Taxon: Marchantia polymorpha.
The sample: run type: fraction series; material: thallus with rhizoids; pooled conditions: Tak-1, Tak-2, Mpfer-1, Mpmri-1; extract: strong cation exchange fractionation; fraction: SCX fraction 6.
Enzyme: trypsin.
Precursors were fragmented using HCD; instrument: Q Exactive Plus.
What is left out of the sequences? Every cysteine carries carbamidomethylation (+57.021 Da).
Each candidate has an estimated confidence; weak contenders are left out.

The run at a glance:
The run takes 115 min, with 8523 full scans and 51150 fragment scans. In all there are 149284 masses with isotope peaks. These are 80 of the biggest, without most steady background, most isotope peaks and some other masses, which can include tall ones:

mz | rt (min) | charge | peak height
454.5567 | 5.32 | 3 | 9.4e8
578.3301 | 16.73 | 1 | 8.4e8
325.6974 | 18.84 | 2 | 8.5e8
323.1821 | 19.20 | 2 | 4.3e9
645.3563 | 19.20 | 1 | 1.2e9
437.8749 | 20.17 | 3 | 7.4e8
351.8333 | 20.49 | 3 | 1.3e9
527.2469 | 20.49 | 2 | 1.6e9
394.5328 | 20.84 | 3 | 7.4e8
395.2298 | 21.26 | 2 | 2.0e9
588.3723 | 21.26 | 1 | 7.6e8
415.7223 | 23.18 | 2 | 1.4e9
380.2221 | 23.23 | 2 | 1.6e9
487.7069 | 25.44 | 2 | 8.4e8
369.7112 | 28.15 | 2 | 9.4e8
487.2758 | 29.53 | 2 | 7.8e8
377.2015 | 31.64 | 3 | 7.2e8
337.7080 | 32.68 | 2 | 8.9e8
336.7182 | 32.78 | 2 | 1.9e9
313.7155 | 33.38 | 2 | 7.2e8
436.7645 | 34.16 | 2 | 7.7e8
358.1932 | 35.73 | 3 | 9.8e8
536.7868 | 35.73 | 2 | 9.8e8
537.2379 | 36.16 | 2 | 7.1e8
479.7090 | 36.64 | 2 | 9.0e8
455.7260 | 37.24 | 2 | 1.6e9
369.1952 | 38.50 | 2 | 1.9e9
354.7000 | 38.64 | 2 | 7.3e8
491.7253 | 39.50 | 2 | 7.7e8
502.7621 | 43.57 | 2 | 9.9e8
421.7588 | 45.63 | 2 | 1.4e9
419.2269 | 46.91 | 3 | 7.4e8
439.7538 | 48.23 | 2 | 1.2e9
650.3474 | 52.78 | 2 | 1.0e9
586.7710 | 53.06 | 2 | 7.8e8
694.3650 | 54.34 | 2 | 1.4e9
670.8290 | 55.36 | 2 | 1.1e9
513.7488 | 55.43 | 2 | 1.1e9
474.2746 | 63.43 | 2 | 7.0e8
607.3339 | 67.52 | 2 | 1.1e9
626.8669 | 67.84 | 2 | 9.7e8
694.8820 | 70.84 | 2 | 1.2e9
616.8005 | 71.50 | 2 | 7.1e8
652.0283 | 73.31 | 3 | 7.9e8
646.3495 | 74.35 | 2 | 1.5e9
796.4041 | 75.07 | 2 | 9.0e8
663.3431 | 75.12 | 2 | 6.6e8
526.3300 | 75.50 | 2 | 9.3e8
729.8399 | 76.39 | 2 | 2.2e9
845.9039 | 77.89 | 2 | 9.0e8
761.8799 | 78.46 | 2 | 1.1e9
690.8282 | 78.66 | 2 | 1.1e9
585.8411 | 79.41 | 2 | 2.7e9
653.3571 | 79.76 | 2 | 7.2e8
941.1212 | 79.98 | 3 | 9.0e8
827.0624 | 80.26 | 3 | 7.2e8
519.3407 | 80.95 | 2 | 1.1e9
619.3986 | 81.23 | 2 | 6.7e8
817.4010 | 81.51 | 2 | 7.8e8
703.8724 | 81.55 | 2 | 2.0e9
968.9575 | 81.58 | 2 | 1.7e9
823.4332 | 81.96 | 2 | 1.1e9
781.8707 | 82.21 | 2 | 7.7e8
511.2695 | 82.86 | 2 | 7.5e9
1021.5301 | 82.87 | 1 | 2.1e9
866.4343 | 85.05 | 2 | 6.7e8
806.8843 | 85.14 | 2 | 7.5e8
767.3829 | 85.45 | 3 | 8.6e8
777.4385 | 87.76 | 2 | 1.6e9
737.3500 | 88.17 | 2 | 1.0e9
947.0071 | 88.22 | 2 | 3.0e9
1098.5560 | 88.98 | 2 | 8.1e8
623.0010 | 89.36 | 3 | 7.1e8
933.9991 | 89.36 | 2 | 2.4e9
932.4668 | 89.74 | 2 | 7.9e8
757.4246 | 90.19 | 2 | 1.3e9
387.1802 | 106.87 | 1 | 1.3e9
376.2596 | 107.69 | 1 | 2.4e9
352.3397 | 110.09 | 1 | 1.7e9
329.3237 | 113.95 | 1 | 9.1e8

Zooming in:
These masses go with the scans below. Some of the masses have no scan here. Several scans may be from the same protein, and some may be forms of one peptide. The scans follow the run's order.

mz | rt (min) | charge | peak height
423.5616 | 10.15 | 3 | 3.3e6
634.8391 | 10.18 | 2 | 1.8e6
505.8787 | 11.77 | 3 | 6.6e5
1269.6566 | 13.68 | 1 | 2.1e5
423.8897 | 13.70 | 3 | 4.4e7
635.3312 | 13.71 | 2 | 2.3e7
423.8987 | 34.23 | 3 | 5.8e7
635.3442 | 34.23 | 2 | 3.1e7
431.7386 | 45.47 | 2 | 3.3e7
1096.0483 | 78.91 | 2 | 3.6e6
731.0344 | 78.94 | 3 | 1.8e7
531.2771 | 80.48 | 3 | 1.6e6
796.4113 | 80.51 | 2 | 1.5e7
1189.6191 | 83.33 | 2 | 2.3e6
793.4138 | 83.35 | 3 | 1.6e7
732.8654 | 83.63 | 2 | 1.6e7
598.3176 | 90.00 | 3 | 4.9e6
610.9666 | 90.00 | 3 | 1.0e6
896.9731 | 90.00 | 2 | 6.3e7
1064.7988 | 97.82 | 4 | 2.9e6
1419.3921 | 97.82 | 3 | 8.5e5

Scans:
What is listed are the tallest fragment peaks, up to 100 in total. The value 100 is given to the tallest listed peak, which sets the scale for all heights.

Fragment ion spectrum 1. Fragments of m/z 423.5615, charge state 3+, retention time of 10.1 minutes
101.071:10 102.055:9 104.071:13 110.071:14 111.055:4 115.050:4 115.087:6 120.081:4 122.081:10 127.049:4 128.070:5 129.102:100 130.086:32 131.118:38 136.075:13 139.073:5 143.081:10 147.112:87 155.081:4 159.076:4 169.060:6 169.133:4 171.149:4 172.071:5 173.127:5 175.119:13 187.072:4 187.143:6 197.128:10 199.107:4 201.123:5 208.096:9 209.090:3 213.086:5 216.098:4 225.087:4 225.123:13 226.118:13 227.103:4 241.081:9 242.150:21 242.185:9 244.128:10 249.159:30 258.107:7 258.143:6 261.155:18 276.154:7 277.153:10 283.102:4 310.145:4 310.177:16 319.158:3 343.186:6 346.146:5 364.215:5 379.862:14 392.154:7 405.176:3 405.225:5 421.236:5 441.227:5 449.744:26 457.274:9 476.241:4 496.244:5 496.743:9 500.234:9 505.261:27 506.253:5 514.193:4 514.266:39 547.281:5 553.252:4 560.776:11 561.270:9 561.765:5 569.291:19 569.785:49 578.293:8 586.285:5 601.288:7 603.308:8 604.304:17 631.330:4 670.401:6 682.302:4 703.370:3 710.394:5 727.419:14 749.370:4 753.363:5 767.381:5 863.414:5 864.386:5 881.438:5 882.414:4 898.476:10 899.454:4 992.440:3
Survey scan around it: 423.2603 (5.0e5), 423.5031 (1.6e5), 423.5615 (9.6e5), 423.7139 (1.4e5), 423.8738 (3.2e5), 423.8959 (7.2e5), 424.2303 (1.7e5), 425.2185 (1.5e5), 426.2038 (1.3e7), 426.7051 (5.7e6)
Suggested sequence: LQEGNGGRPVNK [secure, 99%]
From: Elongation factor Ts, mitochondrial (EFTS, A0A176WAV9)
Matched peaks:
y1	147.112
y2	261.155
y4	457.274
y6	670.401
y7	727.419
y7++	364.215
y8++	421.236
y9	898.476
y9++	449.744
y10++	514.266
y11++	578.293
b2	242.150
y1-H2O	129.102
y1-NH3	130.086
y2-NH3	244.128
y7-NH3	710.394
y9-NH3++	441.227
y10-H2O++	505.261
y11-H2O++	569.291
y11-NH3++	569.785
b2-NH3	225.123
b10-NH3++	496.244
immonium Q	101.071
immonium E	102.055

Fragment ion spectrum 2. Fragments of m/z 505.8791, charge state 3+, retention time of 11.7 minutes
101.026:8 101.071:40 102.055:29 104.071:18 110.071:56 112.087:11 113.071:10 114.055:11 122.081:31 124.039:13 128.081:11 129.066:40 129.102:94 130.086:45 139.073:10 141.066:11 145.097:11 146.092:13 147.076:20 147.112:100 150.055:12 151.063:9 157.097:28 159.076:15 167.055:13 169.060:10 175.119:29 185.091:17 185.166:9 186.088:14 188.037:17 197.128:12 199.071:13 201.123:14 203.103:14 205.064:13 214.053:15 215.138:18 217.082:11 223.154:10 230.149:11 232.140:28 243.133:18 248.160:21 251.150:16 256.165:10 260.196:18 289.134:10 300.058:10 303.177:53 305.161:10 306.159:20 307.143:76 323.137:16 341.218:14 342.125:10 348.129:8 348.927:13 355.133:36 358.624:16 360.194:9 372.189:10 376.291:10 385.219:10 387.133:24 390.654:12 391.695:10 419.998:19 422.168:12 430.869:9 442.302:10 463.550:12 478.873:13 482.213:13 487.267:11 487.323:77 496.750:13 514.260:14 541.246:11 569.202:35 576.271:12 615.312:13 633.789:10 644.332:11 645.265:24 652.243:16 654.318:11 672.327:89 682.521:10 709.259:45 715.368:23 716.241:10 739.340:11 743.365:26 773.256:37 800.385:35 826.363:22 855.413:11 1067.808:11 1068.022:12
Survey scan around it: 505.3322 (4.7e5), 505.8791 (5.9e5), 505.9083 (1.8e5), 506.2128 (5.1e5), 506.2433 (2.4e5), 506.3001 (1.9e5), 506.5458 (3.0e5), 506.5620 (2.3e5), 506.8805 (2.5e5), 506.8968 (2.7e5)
Suggested sequence: LRDETGAGM(+15.99)M(+15.99)DCK [secure, 99%]
From: Elongation factor Ts, mitochondrial (EFTS, A0A176WAV9)
Matched peaks:
y1	147.112
y2	307.143
y3	422.168
y4	569.202
y5	716.241
y5++	358.624
y6	773.256
y6++	387.133
b3	385.219
b4	514.260
b5	615.312
b6	672.327
b7	743.365
b7++	372.189
b8	800.385
y1-H2O	129.102
y1-NH3	130.086
y2-H2O	289.134
y5-CH4SO	652.243
y6-CH4SO	709.259
y6-CH4SO++	355.133
b6-H2O	654.318
b8-H2O++	391.695
a6	644.332
a7	715.368
internal-GAG	186.088
immonium E	102.055
immonium R-NH3	112.087

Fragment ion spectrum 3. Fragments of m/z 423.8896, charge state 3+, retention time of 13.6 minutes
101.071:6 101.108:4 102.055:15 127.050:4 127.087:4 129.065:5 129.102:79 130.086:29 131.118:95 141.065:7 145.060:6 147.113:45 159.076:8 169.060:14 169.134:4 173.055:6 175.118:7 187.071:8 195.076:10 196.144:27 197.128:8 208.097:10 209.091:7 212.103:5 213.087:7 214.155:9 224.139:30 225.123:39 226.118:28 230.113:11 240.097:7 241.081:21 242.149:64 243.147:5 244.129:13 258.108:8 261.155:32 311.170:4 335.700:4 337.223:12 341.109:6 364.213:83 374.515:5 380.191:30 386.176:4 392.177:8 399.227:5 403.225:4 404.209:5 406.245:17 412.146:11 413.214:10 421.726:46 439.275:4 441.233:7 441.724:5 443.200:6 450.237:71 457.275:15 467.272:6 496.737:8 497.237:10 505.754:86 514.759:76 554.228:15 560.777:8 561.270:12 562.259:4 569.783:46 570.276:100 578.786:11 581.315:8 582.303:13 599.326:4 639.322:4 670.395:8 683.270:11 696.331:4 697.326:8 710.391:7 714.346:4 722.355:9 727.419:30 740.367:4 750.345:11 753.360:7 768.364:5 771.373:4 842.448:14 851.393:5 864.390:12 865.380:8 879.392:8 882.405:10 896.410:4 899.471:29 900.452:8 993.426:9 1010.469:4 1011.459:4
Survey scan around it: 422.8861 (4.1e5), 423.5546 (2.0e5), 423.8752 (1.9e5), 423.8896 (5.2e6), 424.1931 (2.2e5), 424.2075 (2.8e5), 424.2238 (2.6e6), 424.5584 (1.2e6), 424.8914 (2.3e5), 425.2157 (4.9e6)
Relative to scan 1, this peptide measures about 0.98 Da heavier. The peaks in common include scan 1's b2, y1, y2, y4, y6, y7 and y7++. Shifted by that mass, divided by the ion's charge: scan 1's y8++ to 421.726, y9 to 899.471, y9++ to 450.237, y10++ to 514.759, y11++ to 578.786.
Suggested sequence: LQEGN(+0.98)GGRPVNK [secure, 99%]
From: Elongation factor Ts, mitochondrial (EFTS, A0A176WAV9)
Matched peaks:
y1	147.113
y2	261.155
y4	457.275
y6	670.395
y6++	335.700
y7	727.419
y7++	364.213
y8	842.448
y8++	421.726
y9	899.471
y9++	450.237
y10++	514.759
y11++	578.786
b2	242.149
y1-H2O	129.102
y1-NH3	130.086
y2-NH3	244.129
y7-NH3	710.391
y8-NH3++	413.214
y9-NH3++	441.724
y10-H2O++	505.754
y11-H2O++	569.783
y11-NH3++	570.276
b2-H2O	224.139
b2-NH3	225.123
b10-NH3++	496.737
a2	214.155
internal-GN(+0.98)-CO	145.060
internal-EG-CO	159.076
internal-EG-H2O	169.060
internal-PV-CO	169.134
internal-GN(+0.98)	173.055
internal-EG	187.071
internal-PV	197.128
internal-QE-CO	230.113
internal-QE-H2O	240.097
internal-QE	258.108
internal-PVN	311.170
internal-N(+0.98)GGR	386.176
internal-RPVN	467.272
immonium Q	101.071
immonium K	101.108
immonium E	102.055
b10-NH3++ isotope	497.237

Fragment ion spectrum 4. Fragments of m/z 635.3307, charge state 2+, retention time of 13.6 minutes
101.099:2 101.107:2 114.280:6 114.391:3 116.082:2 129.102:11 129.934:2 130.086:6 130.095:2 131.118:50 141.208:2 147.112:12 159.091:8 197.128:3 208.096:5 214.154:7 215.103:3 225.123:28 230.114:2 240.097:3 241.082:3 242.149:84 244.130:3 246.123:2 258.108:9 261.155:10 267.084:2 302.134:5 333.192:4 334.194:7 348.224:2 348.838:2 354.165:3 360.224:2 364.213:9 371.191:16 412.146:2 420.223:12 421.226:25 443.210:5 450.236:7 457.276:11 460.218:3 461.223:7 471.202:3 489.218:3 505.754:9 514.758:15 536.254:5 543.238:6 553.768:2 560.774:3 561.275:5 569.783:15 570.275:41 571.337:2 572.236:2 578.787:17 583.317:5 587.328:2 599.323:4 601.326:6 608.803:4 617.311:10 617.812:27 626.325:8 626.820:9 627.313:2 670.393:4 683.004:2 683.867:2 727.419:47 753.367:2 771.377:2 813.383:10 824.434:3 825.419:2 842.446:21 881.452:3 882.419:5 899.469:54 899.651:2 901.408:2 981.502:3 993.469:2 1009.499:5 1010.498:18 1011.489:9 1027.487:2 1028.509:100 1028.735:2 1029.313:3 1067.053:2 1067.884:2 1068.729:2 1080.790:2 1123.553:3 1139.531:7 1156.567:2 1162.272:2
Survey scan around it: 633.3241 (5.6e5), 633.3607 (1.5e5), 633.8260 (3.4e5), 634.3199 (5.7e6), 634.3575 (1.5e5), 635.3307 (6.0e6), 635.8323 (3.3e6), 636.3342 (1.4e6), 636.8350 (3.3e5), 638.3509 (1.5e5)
Same neutral mass as scan 3, in a different charge state and at about the same time. Shared peaks include that scan's y6, y7, y7++, y8, y9, y9++, y10++ and y11++.
Suggested sequence: LQEGN(+0.98)GGRPVNK [secure, 99%]
From: Elongation factor Ts, mitochondrial (EFTS, A0A176WAV9)
Matched peaks:
y1	147.112
y2	261.155
y3	360.224
y4	457.276
y6	670.393
y7	727.419
y7++	364.213
y8	842.446
y9	899.469
y9++	450.236
y10	1028.509
y10++	514.758
y11	1156.567
y11++	578.787
b2	242.149
b3	371.191
b5	543.238
b8	813.383
b10	1009.499
b11	1123.553
y1-H2O	129.102
y1-NH3	130.086
y2-NH3	244.130
y8-NH3	825.419
y10-H2O	1010.498
y10-NH3	1011.489
y10-H2O++	505.754
y11-NH3	1139.531
y11-H2O++	569.783
y11-NH3++	570.275
b2-NH3	225.123
b3-NH3	354.165
b11-NH3++	553.768
a2	214.154
a10	981.502
precursor-H2O++	626.325
precursor-NH3++	626.820
internal-PV	197.128
internal-QE-CO	230.114
internal-QE-H2O	240.097
internal-QE	258.108
immonium K	101.107

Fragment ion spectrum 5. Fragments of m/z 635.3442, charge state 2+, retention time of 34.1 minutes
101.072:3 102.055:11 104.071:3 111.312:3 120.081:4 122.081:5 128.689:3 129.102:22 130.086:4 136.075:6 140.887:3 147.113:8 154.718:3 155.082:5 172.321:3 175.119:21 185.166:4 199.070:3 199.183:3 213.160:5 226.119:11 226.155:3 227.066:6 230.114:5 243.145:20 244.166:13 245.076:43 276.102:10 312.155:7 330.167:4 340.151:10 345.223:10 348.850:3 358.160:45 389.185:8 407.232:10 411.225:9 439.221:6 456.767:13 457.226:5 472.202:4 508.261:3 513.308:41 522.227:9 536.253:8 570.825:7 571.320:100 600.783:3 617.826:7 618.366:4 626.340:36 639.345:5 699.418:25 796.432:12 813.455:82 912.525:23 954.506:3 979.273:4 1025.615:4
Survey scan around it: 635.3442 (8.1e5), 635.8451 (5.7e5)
Suggested sequence: EDLVNKPEAVR [secure, 99%]
From: Elongation factor Ts, mitochondrial (EFTS, A0A176WAV9)
Matched peaks:
y1	175.119
y3	345.223
y5	571.320
y6	699.418
y7	813.455
y7++	407.232
y8	912.525
y8++	456.767
y9	1025.615
y9++	513.308
y10++	570.825
b2	245.076
b3	358.160
b4	457.226
b2-H2O	227.066
b3-H2O	340.151
b4-H2O	439.221
a1	102.055
a3	330.167
precursor-H2O++	626.340
internal-LV-CO	185.166
internal-LV	213.160
internal-KP	226.155
internal-NK	243.145

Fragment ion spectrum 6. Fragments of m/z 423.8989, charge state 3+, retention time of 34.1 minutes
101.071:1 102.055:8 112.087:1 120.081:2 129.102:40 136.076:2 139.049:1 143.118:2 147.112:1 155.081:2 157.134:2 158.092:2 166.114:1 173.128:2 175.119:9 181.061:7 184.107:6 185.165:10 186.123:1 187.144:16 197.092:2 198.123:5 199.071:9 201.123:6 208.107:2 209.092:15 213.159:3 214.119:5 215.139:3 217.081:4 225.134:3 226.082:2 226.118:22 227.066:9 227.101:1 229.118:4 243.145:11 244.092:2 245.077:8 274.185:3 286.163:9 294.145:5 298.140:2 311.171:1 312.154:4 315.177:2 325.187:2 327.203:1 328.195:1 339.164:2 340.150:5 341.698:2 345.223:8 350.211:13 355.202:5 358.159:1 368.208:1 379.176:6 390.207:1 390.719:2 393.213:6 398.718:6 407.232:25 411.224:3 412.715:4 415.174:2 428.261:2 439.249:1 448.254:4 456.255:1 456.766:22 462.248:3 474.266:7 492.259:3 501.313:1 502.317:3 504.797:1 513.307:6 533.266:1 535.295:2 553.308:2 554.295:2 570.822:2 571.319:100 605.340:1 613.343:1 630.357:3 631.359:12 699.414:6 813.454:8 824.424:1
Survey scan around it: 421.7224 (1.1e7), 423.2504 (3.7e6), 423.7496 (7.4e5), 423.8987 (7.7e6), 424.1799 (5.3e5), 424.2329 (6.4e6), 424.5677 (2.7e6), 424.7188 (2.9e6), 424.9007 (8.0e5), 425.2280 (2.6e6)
The same neutral mass as scan 5, in a different charge state and at about the same time. The peaks in common include that scan's y3, y5, y6, y7, y7++, y8++, y9++ and y10++.
Suggested sequence: EDLVNKPEAVR [secure, 99%]
From: Elongation factor Ts, mitochondrial (EFTS, A0A176WAV9)
Matched peaks:
y1	175.119
y2	274.185
y3	345.223
y4	474.266
y5	571.319
y5++	286.163
y6	699.414
y6++	350.211
y7	813.454
y7++	407.232
y8++	456.766
y9++	513.307
y10++	570.822
b2	245.077
b3	358.159
y1-NH3	158.092
y3-NH3	328.195
y4-H2O	456.255
y5-H2O	553.308
y5-NH3	554.295
y6-NH3++	341.698
y8-NH3++	448.254
y9-NH3++	504.797
b2-H2O	227.066
b3-H2O	340.150
a1	102.055
a2	217.081
internal-LV-CO	185.165
internal-VN-CO	186.123
internal-DL-CO	201.123
internal-PE-H2O	209.092
internal-LV	213.159
internal-VN	214.119
internal-PE	227.101
internal-DL	229.118
internal-NK	243.145
internal-PEA	298.140
internal-LVN	327.203
immonium R-NH3	112.087

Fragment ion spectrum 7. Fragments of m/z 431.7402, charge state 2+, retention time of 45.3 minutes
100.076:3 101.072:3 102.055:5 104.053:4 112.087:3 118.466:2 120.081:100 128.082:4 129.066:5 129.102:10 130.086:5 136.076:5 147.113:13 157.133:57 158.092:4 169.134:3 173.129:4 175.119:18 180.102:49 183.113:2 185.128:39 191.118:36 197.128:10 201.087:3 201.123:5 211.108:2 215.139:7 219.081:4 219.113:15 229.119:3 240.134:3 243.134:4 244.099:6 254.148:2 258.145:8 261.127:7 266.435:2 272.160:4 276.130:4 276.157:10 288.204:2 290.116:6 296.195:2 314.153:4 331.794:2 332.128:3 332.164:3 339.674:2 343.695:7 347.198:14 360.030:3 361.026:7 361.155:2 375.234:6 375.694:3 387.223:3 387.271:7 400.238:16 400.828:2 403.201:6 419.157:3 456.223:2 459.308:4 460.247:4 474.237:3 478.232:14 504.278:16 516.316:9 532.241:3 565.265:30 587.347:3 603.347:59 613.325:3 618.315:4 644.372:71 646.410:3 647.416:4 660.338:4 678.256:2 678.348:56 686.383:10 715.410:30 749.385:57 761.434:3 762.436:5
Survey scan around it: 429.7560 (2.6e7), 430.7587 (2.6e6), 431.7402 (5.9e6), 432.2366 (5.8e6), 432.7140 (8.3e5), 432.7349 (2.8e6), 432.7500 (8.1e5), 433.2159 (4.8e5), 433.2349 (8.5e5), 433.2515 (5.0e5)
Suggested sequence: IALSMAEK [secure, 99%]
From: Elongation factor Ts, mitochondrial (EFTS, A0A176WAV9)
Matched peaks:
y1	147.113
y2	276.157
y4	478.232
y5	565.265
y6	678.348
y6++	339.674
y7	749.385
b2	185.128
y1-H2O	129.102
y1-NH3	130.086
y2-H2O	258.145
y6-H2O	660.338
a2	157.133
internal-ALS-H2O	254.148
internal-ALS	272.160
internal-SMA	290.116
internal-LSM-H2O	314.153
internal-MAE	332.128
internal-LSM	332.164
internal-ALSM	403.201
internal-SMAE	419.157
immonium E	102.055
immonium M	104.053

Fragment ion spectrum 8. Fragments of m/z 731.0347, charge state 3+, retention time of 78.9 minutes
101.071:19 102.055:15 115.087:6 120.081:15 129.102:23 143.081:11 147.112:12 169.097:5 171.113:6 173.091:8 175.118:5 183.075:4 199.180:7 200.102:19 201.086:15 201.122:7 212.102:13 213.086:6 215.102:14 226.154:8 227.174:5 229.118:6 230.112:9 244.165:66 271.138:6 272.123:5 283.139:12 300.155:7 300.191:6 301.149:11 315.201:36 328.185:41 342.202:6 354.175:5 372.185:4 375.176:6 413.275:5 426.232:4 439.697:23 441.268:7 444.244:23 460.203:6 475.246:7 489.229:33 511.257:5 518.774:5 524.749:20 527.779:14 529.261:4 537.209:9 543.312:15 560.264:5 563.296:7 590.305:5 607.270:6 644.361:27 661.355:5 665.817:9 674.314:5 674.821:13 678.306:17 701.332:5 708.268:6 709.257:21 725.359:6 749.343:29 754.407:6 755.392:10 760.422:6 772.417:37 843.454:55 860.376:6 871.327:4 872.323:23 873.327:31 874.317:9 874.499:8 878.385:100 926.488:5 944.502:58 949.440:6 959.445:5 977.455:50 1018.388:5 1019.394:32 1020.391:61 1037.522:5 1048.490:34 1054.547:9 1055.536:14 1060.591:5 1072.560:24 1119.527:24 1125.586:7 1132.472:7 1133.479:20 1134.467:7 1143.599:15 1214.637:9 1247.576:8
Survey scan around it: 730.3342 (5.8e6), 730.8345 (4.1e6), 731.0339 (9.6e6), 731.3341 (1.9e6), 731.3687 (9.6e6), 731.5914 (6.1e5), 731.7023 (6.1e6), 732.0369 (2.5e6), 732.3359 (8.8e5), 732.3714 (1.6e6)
Suggested sequence: KSEDFAAEVAAQTAQTVEAPK [secure, 99%]
From: Elongation factor Ts, mitochondrial (EFTS, A0A176WAV9)
Matched peaks:
y1	147.112
y2	244.165
y3	315.201
y4	444.244
y5	543.312
y6	644.361
y7	772.417
y8	843.454
y9	944.502
y10	1072.560
y11	1143.599
y12	1214.637
b3++	173.091
b4	460.203
b5	607.270
b6	678.306
b7	749.343
b7++	375.176
b8	878.385
b8++	439.697
b9	977.455
b9++	489.229
b10	1048.490
b10++	524.749
b11	1119.527
b11++	560.264
b12	1247.576
b13++	674.821
y1-H2O	129.102
y2-H2O	226.154
y4-H2O	426.232
y7-H2O	754.407
y7-NH3	755.392
y9-H2O	926.488
y10-H2O	1054.547
y10-NH3	1055.536
y10-H2O++	527.779
y11-H2O	1125.586
y11-H2O++	563.296
b8-H2O	860.376
b9-H2O	959.445
b13-H2O++	665.817
b14-H2O++	701.332
precursor-NH3+++	725.359
internal-AA-CO	115.087
internal-AA	143.081
internal-AP	169.097
internal-VA	171.113
internal-AE-H2O	183.075
internal-AQ	200.102
internal-AE	201.086
internal-TV	201.122
internal-QT-H2O	212.102
internal-EV	229.118
internal-QT	230.112
internal-AAQ	271.138
internal-AAE	272.123
internal-AQT-H2O	283.139
internal-AEV	300.155
internal-AQT	301.149
internal-AAQT	372.185
immonium Q	101.071
immonium E	102.055
immonium F	120.081

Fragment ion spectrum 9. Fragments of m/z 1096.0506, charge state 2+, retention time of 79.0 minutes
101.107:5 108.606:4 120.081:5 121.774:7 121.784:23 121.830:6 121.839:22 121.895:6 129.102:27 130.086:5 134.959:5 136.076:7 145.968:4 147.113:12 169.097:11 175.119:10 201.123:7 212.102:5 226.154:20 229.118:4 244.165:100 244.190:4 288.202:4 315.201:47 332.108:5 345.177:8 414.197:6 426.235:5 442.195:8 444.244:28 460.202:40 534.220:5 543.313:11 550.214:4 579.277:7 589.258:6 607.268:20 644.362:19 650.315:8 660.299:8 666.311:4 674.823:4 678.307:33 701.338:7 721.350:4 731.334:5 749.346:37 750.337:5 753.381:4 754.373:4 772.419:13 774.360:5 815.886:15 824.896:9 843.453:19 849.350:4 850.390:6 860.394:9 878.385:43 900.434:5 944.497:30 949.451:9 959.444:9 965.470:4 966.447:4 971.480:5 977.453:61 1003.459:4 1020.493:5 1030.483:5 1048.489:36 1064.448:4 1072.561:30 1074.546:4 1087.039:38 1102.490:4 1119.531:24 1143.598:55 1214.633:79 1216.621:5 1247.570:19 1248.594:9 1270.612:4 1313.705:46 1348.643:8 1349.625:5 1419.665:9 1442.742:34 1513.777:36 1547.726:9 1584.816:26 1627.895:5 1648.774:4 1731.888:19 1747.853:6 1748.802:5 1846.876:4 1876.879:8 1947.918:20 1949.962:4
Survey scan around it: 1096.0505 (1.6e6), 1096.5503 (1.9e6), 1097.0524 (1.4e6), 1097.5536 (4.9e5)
Same neutral mass as scan 8, in a different charge state and at about the same time. Shared peaks include scan 8's y5, y6, y7, y8, y9, y10, y11 and y12.
Suggested sequence: KSEDFAAEVAAQTAQTVEAPK [secure, 99%]
From: Elongation factor Ts, mitochondrial (EFTS, A0A176WAV9)
Matched peaks:
y1	147.113
y2	244.165
y3	315.201
y4	444.244
y5	543.313
y6	644.362
y7	772.419
y8	843.453
y9	944.497
y10	1072.561
y11	1143.598
y12	1214.633
y13	1313.705
y14	1442.742
y15	1513.777
y16	1584.816
y17	1731.888
b3	345.177
b4	460.202
b5	607.268
b6	678.307
b7	749.346
b8	878.385
b9	977.453
b10	1048.489
b11	1119.531
b12	1247.570
b13	1348.643
b13++	674.823
b14	1419.665
b15	1547.726
b15++	774.360
b16	1648.774
b16++	824.896
b17	1747.853
b18	1876.879
b19	1947.918
y1-H2O	129.102
y1-NH3	130.086
y2-H2O	226.154
y4-H2O	426.235
b4-H2O	442.195
b5-H2O	589.258
b6-H2O	660.299
b7-H2O	731.334
b9-H2O	959.444
b10-H2O	1030.483
b11-NH3	1102.490
b13-NH3++	666.311
b14-H2O++	701.338
b16-H2O++	815.886
b19-H2O++	965.470
a1	101.107
a5	579.277
a6	650.315
a7	721.350
a8	850.390
a10	1020.493
precursor-H2O++	1087.039
internal-AP	169.097
internal-TV	201.123
internal-EV	229.118
internal-SED	332.108
immonium F	120.081

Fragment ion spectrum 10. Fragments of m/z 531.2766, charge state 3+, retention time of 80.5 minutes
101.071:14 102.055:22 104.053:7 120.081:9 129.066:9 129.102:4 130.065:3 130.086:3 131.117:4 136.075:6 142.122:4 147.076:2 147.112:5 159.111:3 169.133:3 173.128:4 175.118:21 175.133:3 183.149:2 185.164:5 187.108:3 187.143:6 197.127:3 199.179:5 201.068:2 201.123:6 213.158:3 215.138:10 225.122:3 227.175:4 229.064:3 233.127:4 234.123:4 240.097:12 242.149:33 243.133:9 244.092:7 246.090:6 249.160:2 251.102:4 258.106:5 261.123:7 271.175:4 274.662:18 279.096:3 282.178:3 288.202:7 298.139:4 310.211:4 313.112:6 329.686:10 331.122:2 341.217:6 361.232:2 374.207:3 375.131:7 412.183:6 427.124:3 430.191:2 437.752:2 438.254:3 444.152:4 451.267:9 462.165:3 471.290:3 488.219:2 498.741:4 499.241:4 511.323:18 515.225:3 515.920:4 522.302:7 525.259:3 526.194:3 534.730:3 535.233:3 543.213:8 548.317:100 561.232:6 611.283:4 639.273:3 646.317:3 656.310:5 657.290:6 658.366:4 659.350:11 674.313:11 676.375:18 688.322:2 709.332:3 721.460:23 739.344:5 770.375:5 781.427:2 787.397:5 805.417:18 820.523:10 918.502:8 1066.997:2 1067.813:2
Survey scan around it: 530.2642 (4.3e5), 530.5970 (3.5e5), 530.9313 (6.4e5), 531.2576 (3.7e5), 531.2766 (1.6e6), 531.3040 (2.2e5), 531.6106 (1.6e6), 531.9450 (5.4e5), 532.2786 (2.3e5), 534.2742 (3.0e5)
Suggested sequence: MNESVLLEQPYIR [secure, 99%]
From: Elongation factor Ts, mitochondrial (EFTS, A0A176WAV9)
Matched peaks:
y1	175.118
y2	288.202
y3	451.267
y4	548.317
y4++	274.662
y5	676.375
y6	805.417
y7	918.502
b2	246.090
b3	375.131
b4	462.165
b5	561.232
b6	674.313
b7	787.397
y2-NH3	271.175
y5-NH3	659.350
b2-NH3	229.064
b4-H2O	444.152
b6-H2O	656.310
b6-NH3	657.290
b7-NH3	770.375
a6	646.317
internal-SV-CO	159.111
internal-VL-CO	185.164
internal-SV	187.108
internal-LL-CO	199.179
internal-VL	213.158
internal-LE-CO	215.138
internal-LE-H2O	225.122
internal-LL	227.175
internal-PY-CO	233.127
internal-EQ-H2O	240.097
internal-LE	243.133
internal-NE	244.092
internal-EQ	258.106
internal-PY	261.123
internal-NES-H2O	313.112
internal-NES	331.122
internal-PYI	374.207
internal-NESV	430.191
immonium Q	101.071
immonium E	102.055
immonium M	104.053
immonium Y	136.075

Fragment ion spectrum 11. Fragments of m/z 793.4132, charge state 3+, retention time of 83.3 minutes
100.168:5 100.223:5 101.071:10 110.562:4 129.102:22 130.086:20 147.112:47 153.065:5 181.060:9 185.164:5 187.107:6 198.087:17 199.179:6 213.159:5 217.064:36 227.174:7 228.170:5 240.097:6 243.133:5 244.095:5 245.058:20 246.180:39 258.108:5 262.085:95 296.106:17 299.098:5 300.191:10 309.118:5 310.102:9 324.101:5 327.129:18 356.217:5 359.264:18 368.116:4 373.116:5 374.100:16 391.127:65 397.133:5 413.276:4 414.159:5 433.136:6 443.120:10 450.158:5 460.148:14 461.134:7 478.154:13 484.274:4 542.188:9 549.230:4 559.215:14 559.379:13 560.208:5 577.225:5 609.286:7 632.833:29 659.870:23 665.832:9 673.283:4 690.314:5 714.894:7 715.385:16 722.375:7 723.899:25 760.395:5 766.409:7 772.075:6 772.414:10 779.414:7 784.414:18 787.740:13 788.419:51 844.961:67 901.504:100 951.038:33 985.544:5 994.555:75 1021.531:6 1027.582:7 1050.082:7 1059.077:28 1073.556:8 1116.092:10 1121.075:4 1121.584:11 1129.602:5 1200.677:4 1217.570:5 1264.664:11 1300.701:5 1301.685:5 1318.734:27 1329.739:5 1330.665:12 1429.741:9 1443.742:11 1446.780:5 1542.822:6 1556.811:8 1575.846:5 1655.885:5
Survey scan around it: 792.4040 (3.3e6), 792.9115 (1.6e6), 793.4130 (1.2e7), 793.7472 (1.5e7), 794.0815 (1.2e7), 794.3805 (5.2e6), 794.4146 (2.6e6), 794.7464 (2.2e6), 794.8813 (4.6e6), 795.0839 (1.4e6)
Suggested sequence: M(+15.99)NESVLLEQPYIRDDSILVK [secure, 99%]
From: Elongation factor Ts, mitochondrial (EFTS, A0A176WAV9)
Matched peaks:
y1	147.112
y2	246.180
y3	359.264
y5	559.379
y11	1318.734
y11++	659.870
y12	1446.780
y12++	723.899
y13	1575.846
y13++	788.419
y14++	844.961
y15++	901.504
y16++	951.038
y17++	994.555
y18++	1059.077
y19++	1116.092
b2	262.085
b3	391.127
b4	478.154
b5	577.225
b6	690.314
y1-H2O	129.102
y1-NH3	130.086
y2-H2O	228.170
y7-NH3	772.414
y12-H2O++	714.894
y12-NH3++	715.385
y13-H2O++	779.414
y17-H2O++	985.544
b2-CH4SO	198.087
b2-NH3	245.058
b3-CH4SO	327.129
b3-H2O	373.116
b3-NH3	374.100
b4-CH4SO	414.159
b4-H2O	460.148
b4-NH3	461.134
b5-H2O	559.215
b6-NH3	673.283
a5	549.230
precursor-CH4SO+++	772.075
precursor-NH3+++	787.740
internal-VL-CO	185.164
internal-SV	187.107
internal-LL-CO	199.179
internal-VL	213.159
internal-LL	227.174
internal-EQ-H2O	240.097
internal-LE	243.133
internal-EQ	258.108
internal-SVL	300.191
internal-LLE	356.217
internal-SVLL	413.276
internal-LLEQ	484.274
immonium Q	101.071

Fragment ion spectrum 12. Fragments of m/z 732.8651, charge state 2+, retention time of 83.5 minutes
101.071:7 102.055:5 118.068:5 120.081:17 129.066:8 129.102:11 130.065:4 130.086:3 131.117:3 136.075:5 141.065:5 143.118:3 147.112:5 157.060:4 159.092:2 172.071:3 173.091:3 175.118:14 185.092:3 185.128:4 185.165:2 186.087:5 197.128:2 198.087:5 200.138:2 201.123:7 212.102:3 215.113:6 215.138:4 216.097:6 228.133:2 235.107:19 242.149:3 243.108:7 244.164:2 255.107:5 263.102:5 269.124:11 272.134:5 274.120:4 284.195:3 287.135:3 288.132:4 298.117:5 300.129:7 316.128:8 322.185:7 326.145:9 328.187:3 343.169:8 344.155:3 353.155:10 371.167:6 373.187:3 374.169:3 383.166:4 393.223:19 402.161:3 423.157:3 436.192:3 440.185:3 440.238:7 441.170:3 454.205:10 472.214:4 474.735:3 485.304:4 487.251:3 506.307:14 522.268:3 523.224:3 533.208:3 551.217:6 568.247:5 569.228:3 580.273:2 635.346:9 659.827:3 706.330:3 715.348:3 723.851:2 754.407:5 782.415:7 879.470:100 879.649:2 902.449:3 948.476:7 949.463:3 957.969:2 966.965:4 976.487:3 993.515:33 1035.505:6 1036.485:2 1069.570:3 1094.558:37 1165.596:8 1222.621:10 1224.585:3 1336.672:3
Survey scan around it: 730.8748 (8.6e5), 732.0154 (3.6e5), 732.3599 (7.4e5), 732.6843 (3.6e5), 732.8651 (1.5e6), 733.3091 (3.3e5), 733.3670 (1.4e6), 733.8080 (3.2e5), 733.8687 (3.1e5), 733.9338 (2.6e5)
Suggested sequence: GAGGGATNPFEIAFR [secure, 99%]
From: Elongation factor Ts, mitochondrial (EFTS, A0A176WAV9)
Matched peaks:
y1	175.118
y2	322.185
y3	393.223
y4	506.307
y5	635.346
y6	782.415
y7	879.470
y7++	440.238
y8	993.515
y9	1094.558
y10	1165.596
y11	1222.621
y13	1336.672
b2	129.066
b3	186.087
b4	243.108
b5	300.129
b6	371.167
b7	472.214
y8-NH3	976.487
y13-H2O++	659.827
b6-H2O	353.155
b7-H2O	454.205
b8-H2O	568.247
b8-NH3	569.228
a2	101.071
a4	215.113
a5	272.134
a6	343.169
precursor-H2O++	723.851
internal-GGG	172.071
internal-AT	173.091
internal-IA	185.128
internal-TN-H2O	198.087
internal-NP	212.102
internal-TN	216.097
internal-ATN-H2O	269.124
internal-ATN	287.135
internal-GATN	344.155
internal-PFE	374.169
internal-PFEI	487.251
immonium E	102.055
immonium F	120.081

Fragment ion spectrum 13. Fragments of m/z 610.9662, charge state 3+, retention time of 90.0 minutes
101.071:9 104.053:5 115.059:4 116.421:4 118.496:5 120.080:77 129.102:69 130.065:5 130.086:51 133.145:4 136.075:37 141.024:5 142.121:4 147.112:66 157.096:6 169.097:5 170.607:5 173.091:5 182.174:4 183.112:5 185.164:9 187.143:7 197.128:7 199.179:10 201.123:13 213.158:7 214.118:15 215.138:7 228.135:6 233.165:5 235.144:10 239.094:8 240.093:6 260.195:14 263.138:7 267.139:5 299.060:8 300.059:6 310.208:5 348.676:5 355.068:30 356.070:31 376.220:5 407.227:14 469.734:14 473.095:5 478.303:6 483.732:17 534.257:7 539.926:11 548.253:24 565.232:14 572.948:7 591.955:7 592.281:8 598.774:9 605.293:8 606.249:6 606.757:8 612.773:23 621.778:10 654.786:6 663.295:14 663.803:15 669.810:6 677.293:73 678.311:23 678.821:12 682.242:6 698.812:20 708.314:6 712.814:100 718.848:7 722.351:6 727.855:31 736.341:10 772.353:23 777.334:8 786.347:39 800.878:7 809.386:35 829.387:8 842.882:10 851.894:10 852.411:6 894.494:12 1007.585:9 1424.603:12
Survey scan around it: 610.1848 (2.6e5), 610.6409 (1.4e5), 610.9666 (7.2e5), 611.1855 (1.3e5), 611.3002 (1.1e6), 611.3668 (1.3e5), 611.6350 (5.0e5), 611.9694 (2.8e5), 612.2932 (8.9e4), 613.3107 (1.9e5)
Suggested sequence: GGVYVILPEEEEAFLK + a calcium ion in place of two protons (+37.947 Da) (site open) [probable, 90%]
From: Elongation factor Ts, mitochondrial (EFTS, A0A176WAV9)
Matched peaks:
y1	147.112
y2	260.195
y4	478.303
y9++	565.232
y10++	621.778
y11++	678.311
y12++	727.855
y13++	809.386
y13+++	539.926
y14+++	572.948
y15+++	591.955
b3	214.118
b13	1424.603
y1-H2O	129.102
y1-NH3	130.086
y10-H2O++	612.773
y11-NH3++	669.810
y12-H2O++	718.848
y13-NH3++	800.878
precursor-NH3+++	605.293
internal-YVI	376.220
immonium F	120.080
immonium Y	136.075

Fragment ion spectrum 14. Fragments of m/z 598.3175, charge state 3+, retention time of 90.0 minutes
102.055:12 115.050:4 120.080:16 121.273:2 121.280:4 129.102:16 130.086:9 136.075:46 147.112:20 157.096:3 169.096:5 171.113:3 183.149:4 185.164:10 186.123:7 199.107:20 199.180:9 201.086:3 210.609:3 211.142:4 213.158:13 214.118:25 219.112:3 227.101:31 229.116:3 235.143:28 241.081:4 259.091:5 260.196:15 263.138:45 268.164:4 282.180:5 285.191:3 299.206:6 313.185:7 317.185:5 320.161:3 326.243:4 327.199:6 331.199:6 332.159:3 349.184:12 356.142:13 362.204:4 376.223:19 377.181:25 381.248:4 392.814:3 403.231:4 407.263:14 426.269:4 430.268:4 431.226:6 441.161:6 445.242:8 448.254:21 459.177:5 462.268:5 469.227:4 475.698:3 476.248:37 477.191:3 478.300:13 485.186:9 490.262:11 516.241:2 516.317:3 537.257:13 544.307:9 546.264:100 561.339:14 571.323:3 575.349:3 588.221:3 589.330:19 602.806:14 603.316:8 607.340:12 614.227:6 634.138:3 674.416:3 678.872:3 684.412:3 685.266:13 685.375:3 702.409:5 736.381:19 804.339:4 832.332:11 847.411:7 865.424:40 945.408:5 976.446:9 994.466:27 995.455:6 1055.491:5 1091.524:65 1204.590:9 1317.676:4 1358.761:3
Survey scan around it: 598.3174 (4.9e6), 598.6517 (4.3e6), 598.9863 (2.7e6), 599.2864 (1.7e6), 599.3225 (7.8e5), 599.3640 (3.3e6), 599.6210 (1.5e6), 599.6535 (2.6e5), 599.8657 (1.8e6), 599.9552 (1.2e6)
Relative to scan 13, this peptide measures about 37.95 Da lighter. Recurring here: that scan's b3, y1, y2 and y4. Shifted by that mass, divided by the ion's charge: that scan's y9++ to 546.264, y10++ to 602.806.
Suggested sequence: GGVYVILPEEEEAFLK [secure, 99%]
From: Elongation factor Ts, mitochondrial (EFTS, A0A176WAV9)
Matched peaks:
y1	147.112
y2	260.196
y3	407.263
y4	478.300
y5	607.340
y6	736.381
y7	865.424
y8	994.466
y9	1091.524
y9++	546.264
y10	1204.590
y10++	602.806
y11	1317.676
b2	115.050
b3	214.118
b4	377.181
b5	476.248
b6	589.330
b7	702.409
y1-H2O	129.102
y1-NH3	130.086
y7-H2O	847.411
y8-H2O	976.446
y9-H2O++	537.257
b6-H2O	571.323
b7-H2O	684.412
a3	186.123
a4	349.184
a5	448.254
a6	561.339
a7	674.416
internal-GV	157.096
internal-LP-CO	183.149
internal-VI-CO	185.164
internal-PE-CO	199.107
internal-EA	201.086
internal-LP	211.142
internal-VI	213.158
internal-AF	219.112
internal-PE	227.101
internal-VY-CO	235.143
internal-EE-H2O	241.081
internal-EE	259.091
internal-VY	263.138
internal-GVY	320.161
internal-VIL	326.243
internal-PEE	356.142
internal-VYV	362.204
internal-YVI	376.223
internal-LPEE	469.227
internal-PEEE	485.186
internal-PEEEE	614.227
internal-PEEEEA	685.266
immonium E	102.055
immonium F	120.080
immonium Y	136.075

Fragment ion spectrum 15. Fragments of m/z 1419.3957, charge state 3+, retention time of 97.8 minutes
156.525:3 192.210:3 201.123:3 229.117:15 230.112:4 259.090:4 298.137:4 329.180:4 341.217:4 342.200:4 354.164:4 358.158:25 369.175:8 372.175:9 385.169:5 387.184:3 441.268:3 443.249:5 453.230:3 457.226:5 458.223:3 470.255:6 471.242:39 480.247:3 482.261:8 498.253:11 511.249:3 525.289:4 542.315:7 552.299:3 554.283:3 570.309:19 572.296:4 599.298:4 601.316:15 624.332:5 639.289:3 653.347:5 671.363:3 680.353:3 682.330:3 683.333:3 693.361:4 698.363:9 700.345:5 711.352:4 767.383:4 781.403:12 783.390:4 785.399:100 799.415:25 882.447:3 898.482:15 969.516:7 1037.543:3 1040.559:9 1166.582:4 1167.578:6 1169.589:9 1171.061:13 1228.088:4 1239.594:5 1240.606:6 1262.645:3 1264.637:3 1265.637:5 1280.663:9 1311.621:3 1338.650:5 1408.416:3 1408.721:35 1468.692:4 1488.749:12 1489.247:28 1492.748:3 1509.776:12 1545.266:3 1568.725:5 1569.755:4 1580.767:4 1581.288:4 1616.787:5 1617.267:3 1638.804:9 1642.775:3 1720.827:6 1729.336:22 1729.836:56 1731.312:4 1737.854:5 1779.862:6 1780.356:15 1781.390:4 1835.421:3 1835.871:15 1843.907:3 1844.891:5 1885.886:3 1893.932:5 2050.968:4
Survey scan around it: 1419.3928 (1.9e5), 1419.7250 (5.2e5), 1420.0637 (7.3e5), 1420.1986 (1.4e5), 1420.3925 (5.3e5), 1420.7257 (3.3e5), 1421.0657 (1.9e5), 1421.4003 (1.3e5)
Suggested sequence: VEELVQTPEAAIPEAVEEKVEEVVETPAAEAAIPSPVEEK [probable, 90%]
From: Elongation factor Ts, mitochondrial (EFTS, A0A176WAV9)
Matched peaks:
y5	601.316
y7	785.399
y8	898.482
y9	969.516
y10	1040.559
y11	1169.589
y14	1408.721
y15	1509.776
y16	1638.804
y28++	1488.749
y29++	1545.266
y35++	1843.907
b2	229.117
b3	358.158
b4	471.242
b5	570.309
b6	698.363
b7	799.415
b11	1167.578
b12	1280.663
y3-H2O	387.184
y7-H2O	767.383
y15-NH3	1492.748
y35-NH3++	1835.421
b4-H2O	453.230
b5-H2O	552.299
b6-H2O	680.353
b7-H2O	781.403
b12-H2O	1262.645
a2	201.123
a4	443.249
a5	542.315
internal-QT	230.112
internal-EE	259.090
internal-PEA	298.137
internal-VQT	329.180
internal-LVQ	341.217
internal-ELV	342.200
internal-EEL-H2O	354.164
internal-PEAA	369.175
internal-EEL	372.175
internal-VEEV	457.226
internal-ELVQ	470.255
internal-PEAAI	482.261
internal-PAAEAA	511.249
y28++ isotope	1489.247

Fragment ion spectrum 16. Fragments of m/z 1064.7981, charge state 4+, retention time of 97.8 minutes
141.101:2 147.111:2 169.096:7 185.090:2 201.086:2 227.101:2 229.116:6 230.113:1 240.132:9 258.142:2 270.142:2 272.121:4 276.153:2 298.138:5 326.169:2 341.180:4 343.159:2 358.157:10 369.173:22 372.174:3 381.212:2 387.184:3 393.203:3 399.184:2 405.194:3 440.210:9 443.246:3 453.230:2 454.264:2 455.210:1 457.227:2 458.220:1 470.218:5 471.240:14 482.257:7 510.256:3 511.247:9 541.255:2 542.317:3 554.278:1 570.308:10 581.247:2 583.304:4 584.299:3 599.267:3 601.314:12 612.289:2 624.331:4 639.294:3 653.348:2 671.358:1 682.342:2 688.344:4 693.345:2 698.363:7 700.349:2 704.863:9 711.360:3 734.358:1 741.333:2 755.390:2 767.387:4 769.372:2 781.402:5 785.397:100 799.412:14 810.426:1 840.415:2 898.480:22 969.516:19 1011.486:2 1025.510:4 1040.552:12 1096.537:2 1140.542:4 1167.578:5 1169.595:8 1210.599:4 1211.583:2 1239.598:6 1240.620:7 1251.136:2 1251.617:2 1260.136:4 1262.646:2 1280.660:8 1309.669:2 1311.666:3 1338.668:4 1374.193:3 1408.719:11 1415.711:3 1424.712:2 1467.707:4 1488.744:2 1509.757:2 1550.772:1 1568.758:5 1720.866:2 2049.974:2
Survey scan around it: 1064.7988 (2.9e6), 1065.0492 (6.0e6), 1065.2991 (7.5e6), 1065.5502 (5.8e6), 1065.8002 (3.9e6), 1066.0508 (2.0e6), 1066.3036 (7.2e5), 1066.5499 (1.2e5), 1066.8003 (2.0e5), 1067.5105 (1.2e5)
The same neutral mass as scan 15, in a different charge state and at about the same time. The peaks in common include scan 15's y7, y8, y9, y10, y11, y14, y15 and y28++.
Suggested sequence: VEELVQTPEAAIPEAVEEKVEEVVETPAAEAAIPSPVEEK [secure, 99%]
From: Elongation factor Ts, mitochondrial (EFTS, A0A176WAV9)
Matched peaks:
y1	147.111
y2	276.153
y3	405.194
y5	601.314
y6	688.344
y7	785.397
y7++	393.203
y8	898.480
y9	969.516
y10	1040.552
y11	1169.595
y12	1240.620
y13	1311.666
y14	1408.719
y14++	704.863
y15	1509.757
y15++	755.390
y28++	1488.744
b2	229.116
b3	358.157
b4	471.240
b5	570.308
b6	698.363
b7	799.412
b9	1025.510
b10	1096.537
b11	1167.578
b12	1280.660
b22++	1210.599
b23++	1260.136
b24++	1309.669
b25++	1374.193
b26++	1424.712
y2-H2O	258.142
y3-H2O	387.184
y5-H2O	583.304
y7-H2O	767.387
b4-H2O	453.230
b7-H2O	781.402
b23-H2O++	1251.136
b23-NH3++	1251.617
b26-H2O++	1415.711
a4	443.246
a5	542.317
internal-PA-CO	141.101
internal-PA	169.096
internal-PS	185.090
internal-EA	201.086
internal-PE	227.101
internal-QT	230.113
internal-PAA	240.132
internal-TPA	270.142
internal-EAA	272.121
internal-PEA	298.138
internal-PVE	326.169
internal-TPAA	341.180
internal-AAEA	343.159
internal-PEAA	369.173
internal-EEL	372.174
internal-PSPV	381.212
internal-TPEA	399.184
internal-PAAEA	440.210
internal-PVEE	455.210
internal-VEEV	457.227
internal-PEAAI	482.257
internal-PAAEAA	511.247
internal-PSPVEE	639.294

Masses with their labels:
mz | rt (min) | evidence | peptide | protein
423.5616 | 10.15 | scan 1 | LQEGNGGRPVNK | EFTS
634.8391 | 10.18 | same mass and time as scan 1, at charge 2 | LQEGNGGRPVNK | EFTS
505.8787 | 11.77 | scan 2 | LRDETGAGM(+15.99)M(+15.99)DCK | EFTS
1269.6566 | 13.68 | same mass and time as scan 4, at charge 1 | LQEGN(+0.98)GGRPVNK | EFTS
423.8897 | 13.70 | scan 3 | LQEGN(+0.98)GGRPVNK | EFTS
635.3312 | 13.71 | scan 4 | LQEGN(+0.98)GGRPVNK | EFTS
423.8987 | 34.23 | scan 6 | EDLVNKPEAVR | EFTS
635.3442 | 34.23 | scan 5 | EDLVNKPEAVR | EFTS
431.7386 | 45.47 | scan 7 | IALSMAEK | EFTS
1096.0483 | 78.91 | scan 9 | KSEDFAAEVAAQTAQTVEAPK | EFTS
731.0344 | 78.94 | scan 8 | KSEDFAAEVAAQTAQTVEAPK | EFTS
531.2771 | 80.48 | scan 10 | MNESVLLEQPYIR | EFTS
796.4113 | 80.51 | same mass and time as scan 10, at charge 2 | MNESVLLEQPYIR | EFTS
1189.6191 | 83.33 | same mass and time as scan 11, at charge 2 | M(+15.99)NESVLLEQPYIRDDSILVK | EFTS
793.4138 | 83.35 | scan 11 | M(+15.99)NESVLLEQPYIRDDSILVK | EFTS
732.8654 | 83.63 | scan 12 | GAGGGATNPFEIAFR | EFTS
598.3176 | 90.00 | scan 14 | GGVYVILPEEEEAFLK | EFTS
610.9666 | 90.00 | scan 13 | GGVYVILPEEEEAFLK with a calcium ion in place of two protons (+37.947 Da); the site is not settled | EFTS
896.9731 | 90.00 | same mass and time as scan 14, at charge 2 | GGVYVILPEEEEAFLK | EFTS
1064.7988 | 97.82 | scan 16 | VEELVQTPEAAIPEAVEEKVEEVVETPAAEAAIPSPVEEK | EFTS
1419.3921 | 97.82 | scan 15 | VEELVQTPEAAIPEAVEEKVEEVVETPAAEAAIPSPVEEK | EFTS

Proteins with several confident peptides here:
- Scans 1, 2, 3, 4, 5, 6, 7, 8, 9, 10, 11, 12, 13, 14, 15 and 16: 10 peptides of Elongation factor Ts, mitochondrial (EFTS, A0A176WAV9). These scans cover residues 305-312, 333-344, 383-398, 452-466, 882-921, 996-1008, 1115-1125, 1137-1156 and 1187-1207 of its 1456 residues.